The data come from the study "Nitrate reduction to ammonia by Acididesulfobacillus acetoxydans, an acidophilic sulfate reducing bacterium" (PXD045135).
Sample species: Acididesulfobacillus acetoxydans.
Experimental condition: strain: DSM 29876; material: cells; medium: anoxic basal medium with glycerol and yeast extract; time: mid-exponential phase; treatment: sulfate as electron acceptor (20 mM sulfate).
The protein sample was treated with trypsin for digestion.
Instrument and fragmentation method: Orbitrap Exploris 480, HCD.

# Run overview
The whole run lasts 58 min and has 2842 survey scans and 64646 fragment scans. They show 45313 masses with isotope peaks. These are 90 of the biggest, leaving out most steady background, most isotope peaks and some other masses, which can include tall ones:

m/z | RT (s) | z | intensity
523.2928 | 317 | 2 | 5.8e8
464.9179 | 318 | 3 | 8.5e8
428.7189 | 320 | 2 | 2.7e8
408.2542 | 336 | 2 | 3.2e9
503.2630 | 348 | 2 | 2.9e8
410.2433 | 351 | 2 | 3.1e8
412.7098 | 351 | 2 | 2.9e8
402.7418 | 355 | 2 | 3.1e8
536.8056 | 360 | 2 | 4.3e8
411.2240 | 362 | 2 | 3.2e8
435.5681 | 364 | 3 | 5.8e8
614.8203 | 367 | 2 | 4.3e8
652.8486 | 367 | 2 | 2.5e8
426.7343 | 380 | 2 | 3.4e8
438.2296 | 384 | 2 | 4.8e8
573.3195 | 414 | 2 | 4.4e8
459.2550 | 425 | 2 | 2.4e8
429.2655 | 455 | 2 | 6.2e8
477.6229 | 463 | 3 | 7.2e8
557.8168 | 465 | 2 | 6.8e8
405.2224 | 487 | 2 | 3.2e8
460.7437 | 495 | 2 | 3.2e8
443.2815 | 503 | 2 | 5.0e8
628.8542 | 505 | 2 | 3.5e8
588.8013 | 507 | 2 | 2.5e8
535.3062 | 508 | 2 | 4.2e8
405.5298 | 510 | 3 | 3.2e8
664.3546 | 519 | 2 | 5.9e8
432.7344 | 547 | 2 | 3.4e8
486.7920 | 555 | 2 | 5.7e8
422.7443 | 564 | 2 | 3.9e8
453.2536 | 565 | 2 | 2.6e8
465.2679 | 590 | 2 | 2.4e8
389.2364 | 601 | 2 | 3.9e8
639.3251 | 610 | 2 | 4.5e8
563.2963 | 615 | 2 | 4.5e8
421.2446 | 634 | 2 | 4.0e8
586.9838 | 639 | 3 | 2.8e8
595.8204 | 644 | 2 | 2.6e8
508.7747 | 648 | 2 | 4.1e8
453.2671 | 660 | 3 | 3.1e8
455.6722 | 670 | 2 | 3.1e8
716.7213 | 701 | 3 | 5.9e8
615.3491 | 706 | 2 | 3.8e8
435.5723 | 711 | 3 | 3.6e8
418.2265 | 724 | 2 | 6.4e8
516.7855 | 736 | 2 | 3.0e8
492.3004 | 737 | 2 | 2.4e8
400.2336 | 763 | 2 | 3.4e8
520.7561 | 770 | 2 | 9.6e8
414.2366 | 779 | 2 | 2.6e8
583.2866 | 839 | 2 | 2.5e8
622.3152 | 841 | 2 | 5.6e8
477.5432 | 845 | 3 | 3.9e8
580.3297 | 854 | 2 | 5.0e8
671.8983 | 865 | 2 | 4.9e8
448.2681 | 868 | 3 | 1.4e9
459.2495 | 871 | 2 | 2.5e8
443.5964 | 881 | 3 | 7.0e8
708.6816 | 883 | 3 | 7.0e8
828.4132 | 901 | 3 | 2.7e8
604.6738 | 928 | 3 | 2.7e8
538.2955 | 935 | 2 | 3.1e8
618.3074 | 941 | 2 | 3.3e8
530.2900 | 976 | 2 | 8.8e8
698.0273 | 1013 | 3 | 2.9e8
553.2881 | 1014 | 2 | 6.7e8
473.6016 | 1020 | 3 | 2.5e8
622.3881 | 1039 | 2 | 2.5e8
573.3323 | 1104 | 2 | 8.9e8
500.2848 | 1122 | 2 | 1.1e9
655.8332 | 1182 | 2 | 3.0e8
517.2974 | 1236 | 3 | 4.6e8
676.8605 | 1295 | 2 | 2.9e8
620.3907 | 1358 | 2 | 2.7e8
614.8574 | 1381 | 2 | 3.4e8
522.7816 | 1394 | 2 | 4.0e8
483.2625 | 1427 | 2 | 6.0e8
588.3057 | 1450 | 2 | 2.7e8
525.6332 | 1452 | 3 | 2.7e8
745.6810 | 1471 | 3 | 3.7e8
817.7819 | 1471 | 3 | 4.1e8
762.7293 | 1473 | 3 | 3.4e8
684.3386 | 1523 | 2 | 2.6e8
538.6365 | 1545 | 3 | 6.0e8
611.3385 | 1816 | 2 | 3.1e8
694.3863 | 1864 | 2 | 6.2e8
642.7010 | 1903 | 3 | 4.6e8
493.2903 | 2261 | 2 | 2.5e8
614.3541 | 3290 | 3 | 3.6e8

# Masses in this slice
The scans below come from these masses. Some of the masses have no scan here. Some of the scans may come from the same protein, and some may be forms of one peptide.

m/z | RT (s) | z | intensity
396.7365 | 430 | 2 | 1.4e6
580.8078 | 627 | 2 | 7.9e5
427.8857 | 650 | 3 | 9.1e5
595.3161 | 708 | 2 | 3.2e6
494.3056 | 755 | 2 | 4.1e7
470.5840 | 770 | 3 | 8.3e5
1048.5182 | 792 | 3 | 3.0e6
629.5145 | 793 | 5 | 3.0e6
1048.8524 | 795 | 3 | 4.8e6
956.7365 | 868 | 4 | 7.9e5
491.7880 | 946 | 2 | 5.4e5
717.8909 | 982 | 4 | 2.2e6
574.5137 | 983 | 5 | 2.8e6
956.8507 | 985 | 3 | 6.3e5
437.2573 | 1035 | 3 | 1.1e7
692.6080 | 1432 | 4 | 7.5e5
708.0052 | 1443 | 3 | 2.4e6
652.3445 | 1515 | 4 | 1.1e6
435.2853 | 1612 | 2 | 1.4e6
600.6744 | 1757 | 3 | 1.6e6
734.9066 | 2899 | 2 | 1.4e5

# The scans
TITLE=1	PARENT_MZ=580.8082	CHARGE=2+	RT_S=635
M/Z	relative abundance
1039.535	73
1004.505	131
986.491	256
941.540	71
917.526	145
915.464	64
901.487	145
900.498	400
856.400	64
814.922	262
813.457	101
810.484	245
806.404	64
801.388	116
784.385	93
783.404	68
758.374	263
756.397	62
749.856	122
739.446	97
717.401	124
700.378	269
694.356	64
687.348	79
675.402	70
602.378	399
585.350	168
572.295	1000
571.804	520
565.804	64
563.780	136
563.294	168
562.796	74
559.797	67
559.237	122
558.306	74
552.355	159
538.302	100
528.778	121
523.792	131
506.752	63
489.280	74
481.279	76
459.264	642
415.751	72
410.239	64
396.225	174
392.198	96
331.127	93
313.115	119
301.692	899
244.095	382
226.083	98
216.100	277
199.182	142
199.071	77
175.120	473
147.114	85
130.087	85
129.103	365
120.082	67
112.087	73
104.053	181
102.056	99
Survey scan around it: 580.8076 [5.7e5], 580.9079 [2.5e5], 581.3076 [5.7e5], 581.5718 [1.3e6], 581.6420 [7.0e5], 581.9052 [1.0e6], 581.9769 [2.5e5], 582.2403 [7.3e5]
Match: NESLDSALRR
Chance of being right: 99%
Peak labels: 175.120 -> y1, 602.378 -> y5, 301.692 -> y5^2+, 717.401 -> y6, 415.751 -> y7^2+, 917.526 -> y8, 459.264 -> y8^2+, 523.792 -> y9^2+, 244.095 -> b2, 331.127 -> b3, 559.237 -> b5, 986.491 -> b9, 585.350 -> y5-17, 700.378 -> y6-17, 813.457 -> y7-17, 900.498 -> y8-17, 226.083 -> b2-18, 313.115 -> b3-18, 216.100 -> a2, 571.804 -> p-18^2+, 572.295 -> p-17^2+, 102.056 -> immonium E, 112.087 -> immonium R-17

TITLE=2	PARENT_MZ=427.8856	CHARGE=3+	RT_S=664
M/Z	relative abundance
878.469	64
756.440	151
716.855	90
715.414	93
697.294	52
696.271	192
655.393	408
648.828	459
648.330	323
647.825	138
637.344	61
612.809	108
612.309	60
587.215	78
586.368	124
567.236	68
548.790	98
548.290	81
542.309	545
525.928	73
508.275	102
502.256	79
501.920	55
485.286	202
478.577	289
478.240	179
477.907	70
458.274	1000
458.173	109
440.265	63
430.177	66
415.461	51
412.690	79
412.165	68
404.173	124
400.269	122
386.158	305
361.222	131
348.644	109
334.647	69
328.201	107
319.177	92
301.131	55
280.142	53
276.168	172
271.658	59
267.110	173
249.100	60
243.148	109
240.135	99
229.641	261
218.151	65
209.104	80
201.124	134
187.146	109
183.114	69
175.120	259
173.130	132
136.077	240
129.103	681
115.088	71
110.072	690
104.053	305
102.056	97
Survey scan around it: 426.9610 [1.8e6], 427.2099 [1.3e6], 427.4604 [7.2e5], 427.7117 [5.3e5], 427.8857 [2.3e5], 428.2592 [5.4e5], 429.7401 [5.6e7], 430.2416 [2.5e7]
Match: HEHYEKPSVR
Chance of being right: 99%
Peak labels: 175.120 -> y1, 361.222 -> y3, 458.274 -> y4, 229.641 -> y4^2+, 586.368 -> y5, 715.414 -> y6, 878.469 -> y7, 508.275 -> y8^2+, 267.110 -> b2, 404.173 -> b3, 567.236 -> b4, 696.271 -> b5, 348.644 -> b5^2+, 412.690 -> b6^2+, 440.265 -> y4-18, 249.100 -> b2-18, 386.158 -> b3-18, 412.165 -> int. EHY-18, 430.177 -> int. EHY, 102.056 -> immonium E, 110.072 -> immonium H, 136.077 -> immonium Y

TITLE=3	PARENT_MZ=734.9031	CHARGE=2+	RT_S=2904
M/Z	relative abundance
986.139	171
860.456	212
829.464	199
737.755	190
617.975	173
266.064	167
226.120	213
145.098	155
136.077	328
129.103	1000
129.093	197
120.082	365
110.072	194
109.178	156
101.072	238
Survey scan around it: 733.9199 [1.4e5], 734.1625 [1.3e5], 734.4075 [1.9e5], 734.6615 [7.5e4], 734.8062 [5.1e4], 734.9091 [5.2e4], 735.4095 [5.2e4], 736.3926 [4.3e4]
Match: not identified

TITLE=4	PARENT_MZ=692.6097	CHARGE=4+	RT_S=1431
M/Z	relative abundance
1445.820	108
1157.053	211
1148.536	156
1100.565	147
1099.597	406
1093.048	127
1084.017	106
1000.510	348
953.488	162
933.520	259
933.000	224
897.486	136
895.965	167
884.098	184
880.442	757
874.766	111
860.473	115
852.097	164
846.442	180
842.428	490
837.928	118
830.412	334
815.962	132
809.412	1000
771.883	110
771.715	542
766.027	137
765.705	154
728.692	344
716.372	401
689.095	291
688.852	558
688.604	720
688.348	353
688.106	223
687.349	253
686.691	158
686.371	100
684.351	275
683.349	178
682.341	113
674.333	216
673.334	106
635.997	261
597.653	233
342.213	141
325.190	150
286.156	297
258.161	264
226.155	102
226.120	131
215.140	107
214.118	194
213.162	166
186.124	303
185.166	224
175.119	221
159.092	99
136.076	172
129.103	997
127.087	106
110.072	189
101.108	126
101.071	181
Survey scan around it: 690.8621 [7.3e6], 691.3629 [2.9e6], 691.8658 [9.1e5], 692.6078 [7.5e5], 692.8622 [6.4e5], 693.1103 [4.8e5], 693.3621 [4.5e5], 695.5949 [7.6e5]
Match: KNVLEYDDVMNQQREVIYAQRR
Chance of being right: 90%
Peak labels: 175.119 -> y1, 846.442 -> y13^2+, 895.965 -> y14^2+, 597.653 -> y14^3+, 953.488 -> y15^2+, 635.997 -> y15^3+, 674.333 -> y16^3+, 728.692 -> y17^3+, 1157.053 -> y18^2+, 771.715 -> y18^3+, 809.412 -> y19^3+, 842.428 -> y20^3+, 880.442 -> y21^3+, 342.213 -> b3, 837.928 -> y13-17^2+, 1084.017 -> y17-17^2+, 1148.536 -> y18-17^2+, 226.120 -> b2-17, 325.190 -> b3-17, 101.108 -> a1, 688.106 -> p-18^4+, 688.348 -> p-17^4+, 185.166 -> int. VL-28, 186.124 -> int. NV-28, 213.162 -> int. VL, 214.118 -> int. NV, 101.071 -> immonium Q, 136.076 -> immonium Y, 688.604 -> p-17^4+ 13C, 688.852 -> p-17^4+ 13C2

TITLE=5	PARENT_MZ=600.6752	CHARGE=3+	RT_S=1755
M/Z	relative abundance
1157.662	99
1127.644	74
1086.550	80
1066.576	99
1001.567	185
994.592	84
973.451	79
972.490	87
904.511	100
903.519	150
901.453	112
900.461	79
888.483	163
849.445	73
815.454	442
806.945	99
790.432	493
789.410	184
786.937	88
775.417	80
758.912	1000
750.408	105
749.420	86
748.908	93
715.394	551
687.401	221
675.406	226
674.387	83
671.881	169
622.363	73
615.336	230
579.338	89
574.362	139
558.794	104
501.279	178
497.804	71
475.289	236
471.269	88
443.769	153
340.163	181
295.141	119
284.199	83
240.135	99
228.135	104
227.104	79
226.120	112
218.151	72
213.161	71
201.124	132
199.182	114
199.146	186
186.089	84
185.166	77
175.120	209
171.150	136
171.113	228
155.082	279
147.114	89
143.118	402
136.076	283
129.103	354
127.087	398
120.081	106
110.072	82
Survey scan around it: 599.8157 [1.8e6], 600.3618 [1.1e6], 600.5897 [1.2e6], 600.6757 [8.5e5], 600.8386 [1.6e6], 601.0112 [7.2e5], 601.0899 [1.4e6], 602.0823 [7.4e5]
Match: GLLSSLLDDNAREIKR
Chance of being right: 99%
Peak labels: 175.120 -> y1, 443.769 -> y7^2+, 501.279 -> y8^2+, 558.794 -> y9^2+, 615.336 -> y10^2+, 671.881 -> y11^2+, 715.394 -> y12^2+, 758.912 -> y13^2+, 815.454 -> y14^2+, 171.113 -> b2, 284.199 -> b3, 806.945 -> y14-17^2+, 143.118 -> a2
Probably co-isolated: GPANPEVKEKVLAYLDTVEKAK, 4+, precursor 600.59. Ions: 147.114 -> y1, 155.082 -> b2, 218.151 -> y2, 226.120 -> b3, 340.163 -> b4, 475.289 -> y4, 574.362 -> y5, 675.406 -> y6, 790.432 -> y7, 903.519 -> y8

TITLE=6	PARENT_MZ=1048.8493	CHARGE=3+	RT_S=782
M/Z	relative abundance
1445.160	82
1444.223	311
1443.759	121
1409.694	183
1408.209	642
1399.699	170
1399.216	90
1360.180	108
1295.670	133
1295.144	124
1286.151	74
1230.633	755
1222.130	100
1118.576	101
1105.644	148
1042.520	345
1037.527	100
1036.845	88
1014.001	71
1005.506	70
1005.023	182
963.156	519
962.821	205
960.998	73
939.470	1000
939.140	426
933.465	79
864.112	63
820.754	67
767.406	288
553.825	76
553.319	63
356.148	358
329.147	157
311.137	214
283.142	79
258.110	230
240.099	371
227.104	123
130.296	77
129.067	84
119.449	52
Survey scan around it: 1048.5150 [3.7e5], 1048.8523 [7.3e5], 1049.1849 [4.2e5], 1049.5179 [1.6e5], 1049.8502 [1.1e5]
Match: EQAPEEPQNLSTNRDEAEPLKPVHTGEK isolated at M+1
Chance of being right: 85%
Peak labels: 767.406 -> y7, 1105.644 -> y10, 553.319 -> y10^2+, 960.998 -> y17^2+, 1230.633 -> y22^2+, 1295.144 -> y23^2+, 1408.209 -> y25^2+, 939.140 -> y25^3+, 962.821 -> y26^3+, 1005.506 -> y27^3+, 258.110 -> b2, 329.147 -> b3, 1222.130 -> y22-17^2+, 1286.151 -> y23-18^2+, 1399.216 -> y25-18^2+, 1399.699 -> y25-17^2+, 240.099 -> b2-18, 311.137 -> b3-18, 1042.520 -> p-18^3+, 227.104 -> int. PE, 356.148 -> int. PEE, 553.825 -> y10^2+ 13C, 939.470 -> y25^3+ 13C, 963.156 -> y26^3+ 13C

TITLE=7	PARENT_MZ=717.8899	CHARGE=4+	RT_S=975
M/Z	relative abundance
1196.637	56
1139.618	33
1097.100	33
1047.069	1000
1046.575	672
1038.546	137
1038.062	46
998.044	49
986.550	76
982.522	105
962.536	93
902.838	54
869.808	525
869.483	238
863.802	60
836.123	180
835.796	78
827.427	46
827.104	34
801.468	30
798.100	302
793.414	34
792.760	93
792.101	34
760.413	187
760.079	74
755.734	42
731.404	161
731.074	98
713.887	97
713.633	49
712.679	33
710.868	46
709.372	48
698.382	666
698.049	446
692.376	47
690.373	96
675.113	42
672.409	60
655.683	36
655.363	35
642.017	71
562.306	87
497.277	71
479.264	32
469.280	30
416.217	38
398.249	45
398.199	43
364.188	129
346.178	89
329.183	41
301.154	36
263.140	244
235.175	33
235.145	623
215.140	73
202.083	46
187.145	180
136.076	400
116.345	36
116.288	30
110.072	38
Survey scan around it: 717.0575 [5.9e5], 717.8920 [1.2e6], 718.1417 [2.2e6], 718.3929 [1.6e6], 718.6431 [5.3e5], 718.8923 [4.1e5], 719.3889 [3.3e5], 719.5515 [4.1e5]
Match: YVTLNSVPAPHRLPAEHGQEGAQLRK
Chance of being right: 99%
Peak labels: 672.409 -> y6, 801.468 -> y7, 986.550 -> y9, 562.306 -> y10^2+, 710.868 -> y13^2+, 962.536 -> y17^2+, 642.017 -> y17^3+, 998.044 -> y18^2+, 1046.575 -> y19^2+, 698.049 -> y19^3+, 731.074 -> y20^3+, 1139.618 -> y21^2+, 760.079 -> y21^3+, 1196.637 -> y22^2+, 798.100 -> y22^3+, 835.796 -> y23^3+, 869.483 -> y24^3+, 263.140 -> b2, 364.188 -> b3, 1038.062 -> y19-17^2+, 346.178 -> b3-18, 235.145 -> a2, 713.633 -> p-17^4+, 187.145 -> int. TL-28, 202.083 -> int. NS, 215.140 -> int. TL, 301.154 -> int. NSV, 329.183 -> int. TLN, 416.217 -> int. TLNS, 110.072 -> immonium H, 136.076 -> immonium Y, 698.382 -> y19^3+ 13C, 713.887 -> p-17^4+ 13C, 731.404 -> y20^3+ 13C, 760.413 -> y21^3+ 13C, 836.123 -> y23^3+ 13C, 1047.069 -> y19^2+ 13C

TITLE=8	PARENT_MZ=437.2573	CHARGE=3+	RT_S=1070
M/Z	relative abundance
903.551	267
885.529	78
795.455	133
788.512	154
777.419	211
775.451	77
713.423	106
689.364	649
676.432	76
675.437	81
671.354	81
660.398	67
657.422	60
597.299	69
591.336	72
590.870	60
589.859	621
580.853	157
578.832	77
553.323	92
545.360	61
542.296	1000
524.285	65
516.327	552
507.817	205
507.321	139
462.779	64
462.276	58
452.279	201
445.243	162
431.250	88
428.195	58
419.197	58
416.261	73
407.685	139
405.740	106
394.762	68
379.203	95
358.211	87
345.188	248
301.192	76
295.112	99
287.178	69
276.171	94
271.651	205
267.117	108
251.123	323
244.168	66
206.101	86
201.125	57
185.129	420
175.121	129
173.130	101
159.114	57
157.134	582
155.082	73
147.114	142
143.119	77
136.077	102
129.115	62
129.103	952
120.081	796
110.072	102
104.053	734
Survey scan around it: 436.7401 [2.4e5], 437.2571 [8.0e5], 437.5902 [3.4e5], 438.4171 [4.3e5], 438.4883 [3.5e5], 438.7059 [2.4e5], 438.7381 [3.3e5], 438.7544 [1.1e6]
Match: MFKDIFRKPK
Chance of being right: 99%
Peak labels: 147.114 -> y1, 244.168 -> y2, 675.437 -> y5, 788.512 -> y6, 394.762 -> y6^2+, 903.551 -> y7, 452.279 -> y7^2+, 516.327 -> y8^2+, 589.859 -> y9^2+, 129.103 -> y1-18, 885.529 -> y7-18, 507.321 -> y8-18^2+, 507.817 -> y8-17^2+, 580.853 -> y9-18^2+, 251.123 -> a2, 431.250 -> p-18^3+, 545.360 -> int. IFRK, 104.053 -> immonium M, 120.081 -> immonium F, 129.115 -> immonium R

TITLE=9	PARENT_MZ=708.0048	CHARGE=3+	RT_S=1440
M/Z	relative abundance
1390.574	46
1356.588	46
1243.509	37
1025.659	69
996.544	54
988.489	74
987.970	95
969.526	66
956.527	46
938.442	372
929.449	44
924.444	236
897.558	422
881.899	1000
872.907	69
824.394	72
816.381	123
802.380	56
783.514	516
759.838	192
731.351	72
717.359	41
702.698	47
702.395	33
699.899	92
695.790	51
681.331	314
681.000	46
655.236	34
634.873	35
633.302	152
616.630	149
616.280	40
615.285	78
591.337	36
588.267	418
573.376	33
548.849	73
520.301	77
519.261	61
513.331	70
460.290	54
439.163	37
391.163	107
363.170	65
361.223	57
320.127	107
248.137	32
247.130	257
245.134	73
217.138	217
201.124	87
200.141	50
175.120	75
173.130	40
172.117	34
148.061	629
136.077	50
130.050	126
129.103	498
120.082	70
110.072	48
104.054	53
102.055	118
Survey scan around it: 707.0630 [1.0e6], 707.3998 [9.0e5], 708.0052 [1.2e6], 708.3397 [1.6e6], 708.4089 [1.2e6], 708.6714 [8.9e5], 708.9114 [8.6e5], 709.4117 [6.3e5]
Match: MIKFAEKEMSEHGEDIVE
Chance of being right: 90%
Peak labels: 148.061 -> y1, 247.130 -> y2, 245.134 -> b2, 520.301 -> b4, 591.337 -> b5, 731.351 -> b12^2+, 824.394 -> b14^2+, 881.899 -> b15^2+, 938.442 -> b16^2+, 987.970 -> b17^2+, 130.050 -> y1-18, 872.907 -> b15-18^2+, 929.449 -> b16-18^2+, 217.138 -> a2, 439.163 -> int. HGED, 102.055 -> immonium E, 104.054 -> immonium M, 110.072 -> immonium H, 120.082 -> immonium F

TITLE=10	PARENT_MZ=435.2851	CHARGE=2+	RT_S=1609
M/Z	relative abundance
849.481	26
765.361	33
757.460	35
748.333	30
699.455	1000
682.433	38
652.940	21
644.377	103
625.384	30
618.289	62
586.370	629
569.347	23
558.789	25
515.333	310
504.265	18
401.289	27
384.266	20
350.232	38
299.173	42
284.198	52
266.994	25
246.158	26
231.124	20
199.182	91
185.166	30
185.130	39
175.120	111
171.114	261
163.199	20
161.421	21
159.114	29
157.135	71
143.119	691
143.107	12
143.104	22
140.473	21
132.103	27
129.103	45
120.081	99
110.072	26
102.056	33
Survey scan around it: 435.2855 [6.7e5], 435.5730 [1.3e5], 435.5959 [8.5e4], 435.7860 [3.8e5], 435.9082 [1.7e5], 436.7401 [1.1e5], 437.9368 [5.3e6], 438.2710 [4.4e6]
Match: AVLANLLR
Chance of being right: 98%
Peak labels: 175.120 -> y1, 401.289 -> y3, 515.333 -> y4, 586.370 -> y5, 699.455 -> y6, 350.232 -> y6^2+, 171.114 -> b2, 284.198 -> b3, 384.266 -> y3-17, 569.347 -> y5-17, 682.433 -> y6-17, 143.119 -> a2, 157.135 -> int. LA-28, 185.130 -> int. LA, 299.173 -> int. LAN

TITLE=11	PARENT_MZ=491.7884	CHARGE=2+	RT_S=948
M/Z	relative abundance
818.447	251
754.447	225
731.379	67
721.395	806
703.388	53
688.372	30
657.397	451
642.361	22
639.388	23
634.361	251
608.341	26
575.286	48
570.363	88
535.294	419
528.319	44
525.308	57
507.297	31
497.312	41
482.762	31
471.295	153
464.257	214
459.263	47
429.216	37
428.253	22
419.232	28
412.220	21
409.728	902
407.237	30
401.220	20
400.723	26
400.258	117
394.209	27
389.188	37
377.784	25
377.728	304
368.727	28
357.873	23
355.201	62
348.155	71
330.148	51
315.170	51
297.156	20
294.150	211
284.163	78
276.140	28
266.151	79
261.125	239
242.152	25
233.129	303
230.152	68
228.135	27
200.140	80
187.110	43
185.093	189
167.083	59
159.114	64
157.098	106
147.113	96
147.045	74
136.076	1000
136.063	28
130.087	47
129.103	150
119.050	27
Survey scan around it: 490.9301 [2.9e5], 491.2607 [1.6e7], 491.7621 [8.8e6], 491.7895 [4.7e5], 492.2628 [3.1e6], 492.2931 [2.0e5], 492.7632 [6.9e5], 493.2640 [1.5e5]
Match: not identified
Several fragments fit a peptide of similar m/z: YPSVAGIM(+15.99)K, 2+, precursor 491.26. Ions: 147.113 -> y1, 261.125 -> b2, 294.150 -> y2, 348.155 -> b3, 464.257 -> y4, 535.294 -> y5, 575.286 -> b6, 634.361 -> y6, 721.395 -> y7, 818.447 -> y8

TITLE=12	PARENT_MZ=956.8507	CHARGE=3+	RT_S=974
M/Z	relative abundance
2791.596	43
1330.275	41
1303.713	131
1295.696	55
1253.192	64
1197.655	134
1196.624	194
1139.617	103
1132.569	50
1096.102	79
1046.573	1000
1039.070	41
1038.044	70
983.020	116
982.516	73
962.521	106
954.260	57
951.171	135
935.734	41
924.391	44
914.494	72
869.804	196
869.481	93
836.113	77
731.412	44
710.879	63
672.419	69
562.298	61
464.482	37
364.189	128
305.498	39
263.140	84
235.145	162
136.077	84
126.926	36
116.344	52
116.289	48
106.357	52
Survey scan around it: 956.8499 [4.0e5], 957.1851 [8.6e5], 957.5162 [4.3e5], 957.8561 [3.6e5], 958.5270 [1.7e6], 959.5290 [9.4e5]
Same neutral mass as scan 7, at another charge and at about the same time. Shared peaks include scan 7's b3, y6, y10^2+, y13^2+, y17^2+, y19^2+, y21^2+ and y22^2+.
Match: YVTLNSVPAPHRLPAEHGQEGAQLRK
Chance of being right: 90%
Peak labels: 672.419 -> y6, 562.298 -> y10^2+, 710.879 -> y13^2+, 962.521 -> y17^2+, 1046.573 -> y19^2+, 1096.102 -> y20^2+, 1139.617 -> y21^2+, 1196.624 -> y22^2+, 1253.192 -> y23^2+, 1303.713 -> y24^2+, 263.140 -> b2, 364.189 -> b3, 1038.044 -> y19-17^2+, 235.145 -> a2, 951.171 -> p-17^3+, 136.077 -> immonium Y

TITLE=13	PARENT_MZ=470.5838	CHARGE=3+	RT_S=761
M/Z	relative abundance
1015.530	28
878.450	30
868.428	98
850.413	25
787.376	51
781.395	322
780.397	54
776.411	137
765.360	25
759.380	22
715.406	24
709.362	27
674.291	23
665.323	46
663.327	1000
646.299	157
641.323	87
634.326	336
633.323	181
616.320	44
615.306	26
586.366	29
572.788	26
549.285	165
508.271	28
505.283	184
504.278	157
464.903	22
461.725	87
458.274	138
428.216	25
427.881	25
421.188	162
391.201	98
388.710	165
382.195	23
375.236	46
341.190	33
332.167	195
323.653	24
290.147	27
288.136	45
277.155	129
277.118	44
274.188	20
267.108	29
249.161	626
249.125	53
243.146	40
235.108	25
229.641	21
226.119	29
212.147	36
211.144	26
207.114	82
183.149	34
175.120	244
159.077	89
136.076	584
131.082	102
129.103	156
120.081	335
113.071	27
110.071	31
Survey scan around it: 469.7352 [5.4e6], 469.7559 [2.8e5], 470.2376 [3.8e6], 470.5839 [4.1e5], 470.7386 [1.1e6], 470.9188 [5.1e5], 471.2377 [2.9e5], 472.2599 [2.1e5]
Relative to scan 2, this peptide measures about 128.09 Da heavier. Recurring here: that scan's y1, y4, y4^2+, y5, y6 and y8^2+.
Match: KHEHYEKPSVR
Chance of being right: 99%
Peak labels: 175.120 -> y1, 274.188 -> y2, 458.274 -> y4, 229.641 -> y4^2+, 586.366 -> y5, 715.406 -> y6, 1015.530 -> y8, 508.271 -> y8^2+, 572.788 -> y9^2+, 382.195 -> y9^3+, 641.323 -> y10^2+, 427.881 -> y10^3+, 464.903 -> p-17^3+, 110.071 -> immonium H, 136.076 -> immonium Y, 428.216 -> y10^3+ 13C

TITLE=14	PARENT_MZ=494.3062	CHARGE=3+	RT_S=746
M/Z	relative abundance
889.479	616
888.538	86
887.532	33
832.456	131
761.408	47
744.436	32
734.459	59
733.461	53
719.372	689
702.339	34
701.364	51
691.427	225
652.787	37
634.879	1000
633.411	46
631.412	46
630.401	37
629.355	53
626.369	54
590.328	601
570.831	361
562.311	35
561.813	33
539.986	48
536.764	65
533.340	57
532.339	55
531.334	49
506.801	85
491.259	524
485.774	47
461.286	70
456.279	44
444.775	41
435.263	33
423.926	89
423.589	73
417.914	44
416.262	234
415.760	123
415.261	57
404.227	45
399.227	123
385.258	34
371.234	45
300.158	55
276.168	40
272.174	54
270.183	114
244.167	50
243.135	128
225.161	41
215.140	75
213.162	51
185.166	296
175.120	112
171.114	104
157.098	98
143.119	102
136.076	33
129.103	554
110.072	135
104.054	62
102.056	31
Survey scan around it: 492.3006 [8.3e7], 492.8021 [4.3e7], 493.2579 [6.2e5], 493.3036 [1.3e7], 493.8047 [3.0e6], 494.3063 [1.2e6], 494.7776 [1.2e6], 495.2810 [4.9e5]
Match: VIKQTIRQELPR
Chance of being right: 99%
Peak labels: 175.120 -> y1, 272.174 -> y2, 385.258 -> y3, 456.279 -> y7^2+, 506.801 -> y8^2+, 570.831 -> y9^2+, 634.879 -> y10^2+, 423.589 -> y10^3+, 691.427 -> y11^2+, 461.286 -> y11^3+, 213.162 -> b2, 626.369 -> y10-17^2+, 185.166 -> a2, 102.056 -> immonium E, 423.926 -> y10^3+ 13C
Probably co-isolated: VGLEVSQTR, 2+, precursor 494.78. Ions: 157.098 -> b2, 270.183 -> b3, 276.168 -> y2, 399.227 -> b4, 404.227 -> y3, 491.259 -> y4, 590.328 -> y5, 719.372 -> y6, 832.456 -> y7, 889.479 -> y8

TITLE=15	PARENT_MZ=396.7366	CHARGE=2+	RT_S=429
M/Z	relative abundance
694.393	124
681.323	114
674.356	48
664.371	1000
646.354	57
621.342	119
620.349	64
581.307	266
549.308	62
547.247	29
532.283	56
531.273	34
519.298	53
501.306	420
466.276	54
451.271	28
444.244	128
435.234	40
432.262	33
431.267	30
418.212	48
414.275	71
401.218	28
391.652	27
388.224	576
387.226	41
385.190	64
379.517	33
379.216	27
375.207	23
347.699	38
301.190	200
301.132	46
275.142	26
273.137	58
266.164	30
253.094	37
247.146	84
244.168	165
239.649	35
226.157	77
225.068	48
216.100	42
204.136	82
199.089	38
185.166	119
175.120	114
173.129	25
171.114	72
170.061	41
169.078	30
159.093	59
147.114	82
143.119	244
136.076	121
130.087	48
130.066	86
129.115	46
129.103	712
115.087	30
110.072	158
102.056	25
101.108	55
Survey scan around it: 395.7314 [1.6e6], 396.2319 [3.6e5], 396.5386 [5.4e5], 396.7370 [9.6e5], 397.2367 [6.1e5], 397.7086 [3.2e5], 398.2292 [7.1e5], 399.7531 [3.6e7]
Match: KYSLGPK
Chance of being right: 99%
Peak labels: 147.114 -> y1, 244.168 -> y2, 301.190 -> y3, 414.275 -> y4, 501.306 -> y5, 664.371 -> y6, 549.308 -> b5, 646.354 -> b6, 129.103 -> y1-18, 130.087 -> y1-17, 226.157 -> y2-18, 275.142 -> b2-17, 532.283 -> b5-17, 101.108 -> a1, 388.224 -> p-17^2+, 143.119 -> int. LG-28, 171.114 -> int. LG, 136.076 -> immonium Y

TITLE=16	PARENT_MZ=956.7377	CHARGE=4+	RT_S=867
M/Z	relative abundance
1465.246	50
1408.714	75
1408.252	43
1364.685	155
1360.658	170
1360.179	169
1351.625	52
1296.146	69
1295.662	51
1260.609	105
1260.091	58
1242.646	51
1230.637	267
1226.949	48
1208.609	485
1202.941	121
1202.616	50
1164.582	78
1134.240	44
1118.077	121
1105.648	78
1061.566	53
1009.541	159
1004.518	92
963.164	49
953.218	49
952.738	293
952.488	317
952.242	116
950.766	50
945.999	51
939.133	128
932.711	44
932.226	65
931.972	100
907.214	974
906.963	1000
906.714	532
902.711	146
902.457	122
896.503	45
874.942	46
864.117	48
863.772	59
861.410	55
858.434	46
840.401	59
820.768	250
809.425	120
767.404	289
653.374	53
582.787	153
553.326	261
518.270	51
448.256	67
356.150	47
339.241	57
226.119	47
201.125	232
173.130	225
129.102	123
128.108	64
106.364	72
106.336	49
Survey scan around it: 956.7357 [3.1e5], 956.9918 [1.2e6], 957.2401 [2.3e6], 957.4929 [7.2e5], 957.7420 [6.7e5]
Match: VTPQVREQAPEEPQNLSTNRDEAEPLKPVHTGEK
Chance of being right: 90%
Peak labels: 767.404 -> y7, 448.256 -> y8^2+, 1105.648 -> y10, 553.326 -> y10^2+, 653.374 -> y12^2+, 1004.518 -> y18^2+, 1118.077 -> y20^2+, 1230.637 -> y22^2+, 820.768 -> y22^3+, 863.772 -> y23^3+, 939.133 -> y25^3+, 1208.609 -> y32^3+, 906.714 -> y32^4+, 931.972 -> y33^4+, 201.125 -> b2, 1009.541 -> b9, 1364.685 -> b12, 952.488 -> b17^2+, 1260.091 -> b22^2+, 840.401 -> b22^3+, 1465.246 -> b26^2+, 1164.582 -> b31^3+, 129.102 -> y1-18, 1351.625 -> b24-17^2+, 173.130 -> a2, 952.242 -> p-18^4+, 339.241 -> int. PLK, 356.150 -> int. PEE, 906.963 -> y32^4+ 13C, 907.214 -> y32^4+ 13C2, 932.226 -> y33^4+ 13C

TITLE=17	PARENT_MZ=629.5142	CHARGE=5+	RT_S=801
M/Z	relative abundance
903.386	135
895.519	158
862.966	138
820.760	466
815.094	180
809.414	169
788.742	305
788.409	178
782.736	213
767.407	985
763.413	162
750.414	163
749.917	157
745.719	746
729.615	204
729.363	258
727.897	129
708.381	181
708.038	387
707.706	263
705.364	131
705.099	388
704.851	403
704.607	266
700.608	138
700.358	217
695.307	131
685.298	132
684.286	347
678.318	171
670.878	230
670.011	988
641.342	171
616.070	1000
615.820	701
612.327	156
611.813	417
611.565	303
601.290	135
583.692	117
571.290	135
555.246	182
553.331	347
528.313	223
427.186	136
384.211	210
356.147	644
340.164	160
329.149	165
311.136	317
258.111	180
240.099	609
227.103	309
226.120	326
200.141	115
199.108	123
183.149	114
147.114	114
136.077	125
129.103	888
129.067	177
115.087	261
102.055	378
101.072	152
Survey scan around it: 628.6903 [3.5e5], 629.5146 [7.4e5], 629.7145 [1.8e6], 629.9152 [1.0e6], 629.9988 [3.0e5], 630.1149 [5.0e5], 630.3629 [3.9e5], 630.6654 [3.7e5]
Relative to scan 16, the neutral mass is about 680.39 Da lighter. Recurring here: scan 16's y7, y10^2+ and y22^3+. Shifted by that mass: that scan's b9 to 329.149 (b3 here), b12 to 684.286 (b6 here).
Match: EQAPEEPQNLSTNRDEAEPLKPVHTGEK
Chance of being right: 90%
Peak labels: 147.114 -> y1, 571.290 -> y5, 767.407 -> y7, 384.211 -> y7^2+, 895.519 -> y8, 553.331 -> y10^2+, 670.011 -> y18^3+, 707.706 -> y19^3+, 745.719 -> y20^3+, 788.409 -> y21^3+, 820.760 -> y22^3+, 258.111 -> b2, 329.149 -> b3, 555.246 -> b5, 684.286 -> b6, 129.103 -> y1-18, 240.099 -> b2-18, 311.136 -> b3-18, 102.055 -> a1, 340.164 -> int. PQN, 356.147 -> int. PEE, 427.186 -> int. APEE, 695.307 -> int. PEEPQN, 101.072 -> immonium Q, 708.038 -> y19^3+ 13C, 788.742 -> y21^3+ 13C

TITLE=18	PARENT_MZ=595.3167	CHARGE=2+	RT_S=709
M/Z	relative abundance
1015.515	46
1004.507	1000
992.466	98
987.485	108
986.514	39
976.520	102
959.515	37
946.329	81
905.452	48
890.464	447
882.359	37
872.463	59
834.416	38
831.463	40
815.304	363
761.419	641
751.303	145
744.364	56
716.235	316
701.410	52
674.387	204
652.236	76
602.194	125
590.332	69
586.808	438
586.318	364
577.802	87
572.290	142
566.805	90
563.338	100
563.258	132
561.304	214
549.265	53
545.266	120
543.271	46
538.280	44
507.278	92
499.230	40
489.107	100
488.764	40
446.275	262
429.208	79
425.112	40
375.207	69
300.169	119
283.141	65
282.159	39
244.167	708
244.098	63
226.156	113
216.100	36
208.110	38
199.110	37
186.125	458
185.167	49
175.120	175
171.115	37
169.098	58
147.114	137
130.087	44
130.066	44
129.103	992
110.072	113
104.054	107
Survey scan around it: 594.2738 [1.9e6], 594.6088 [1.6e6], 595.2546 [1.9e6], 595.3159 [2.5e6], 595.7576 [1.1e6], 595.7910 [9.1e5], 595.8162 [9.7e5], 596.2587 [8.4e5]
Match: GKNESLDSALR
Chance of being right: 99%
Peak labels: 175.120 -> y1, 446.275 -> y4, 561.304 -> y5, 674.387 -> y6, 761.419 -> y7, 890.464 -> y8, 1004.507 -> y9, 566.805 -> y10^2+, 186.125 -> b2, 300.169 -> b3, 429.208 -> b4, 744.364 -> b7, 1015.515 -> b10, 987.485 -> y9-17, 169.098 -> b2-17, 282.159 -> b3-18, 283.141 -> b3-17, 586.808 -> p-17^2+

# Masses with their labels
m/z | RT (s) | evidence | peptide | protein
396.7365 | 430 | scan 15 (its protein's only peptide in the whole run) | KYSLGPK | Glycerol operon regulatory protein (A0A8S0Y2V2) (rests on one peptide)
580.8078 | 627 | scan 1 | NESLDSALRR | rpsU
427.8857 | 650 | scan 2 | HEHYEKPSVR | rpsU
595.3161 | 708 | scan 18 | GKNESLDSALR | rpsU
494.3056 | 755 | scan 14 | VIKQTIRQELPR | accD
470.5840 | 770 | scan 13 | KHEHYEKPSVR | rpsU
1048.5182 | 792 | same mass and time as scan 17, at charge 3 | EQAPEEPQNLSTNRDEAEPLKPVHTGEK | secA
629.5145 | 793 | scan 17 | EQAPEEPQNLSTNRDEAEPLKPVHTGEK | secA
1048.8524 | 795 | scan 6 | EQAPEEPQNLSTNRDEAEPLKPVHTGEK isolated at M+1 | secA
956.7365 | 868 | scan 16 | VTPQVREQAPEEPQNLSTNRDEAEPLKPVHTGEK | secA
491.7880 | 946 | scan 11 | unlabelled | -
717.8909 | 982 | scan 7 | YVTLNSVPAPHRLPAEHGQEGAQLRK | accD
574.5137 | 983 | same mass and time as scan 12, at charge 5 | YVTLNSVPAPHRLPAEHGQEGAQLRK | accD
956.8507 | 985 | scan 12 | YVTLNSVPAPHRLPAEHGQEGAQLRK | accD
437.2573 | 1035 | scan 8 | MFKDIFRKPK | accD
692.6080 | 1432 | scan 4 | KNVLEYDDVMNQQREVIYAQRR | secA
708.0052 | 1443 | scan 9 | MIKFAEKEMSEHGEDIVE | Small, acid-soluble spore proteins, alpha/beta type (A0A8S0WP44)
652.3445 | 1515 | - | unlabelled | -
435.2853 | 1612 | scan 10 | AVLANLLR | accD
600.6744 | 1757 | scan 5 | GLLSSLLDDNAREIKR | secA
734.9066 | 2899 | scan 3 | unlabelled | -

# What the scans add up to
- Scans 1, 2, 13 and 18: 4 peptides of Small ribosomal subunit protein bS21 (rpsU, A0A8S0W5U5). These scans cover residues 7-18 and 34-44 of its 58 residues.
- Scans 4, 5, 6, 16 and 17: 4 peptides of Protein translocase subunit SecA (secA, A0ABM9R9V2). These scans cover residues 5-20, 596-617 and 780-813 of its 836 residues.
- Scans 7, 8, 10, 12 and 14: 4 peptides of Acetyl-coenzyme A carboxylase carboxyl transferase subunit beta (accD, A0A8S0X670). These scans cover residues 1-36, 248-259 and 284-291 of its 305 residues.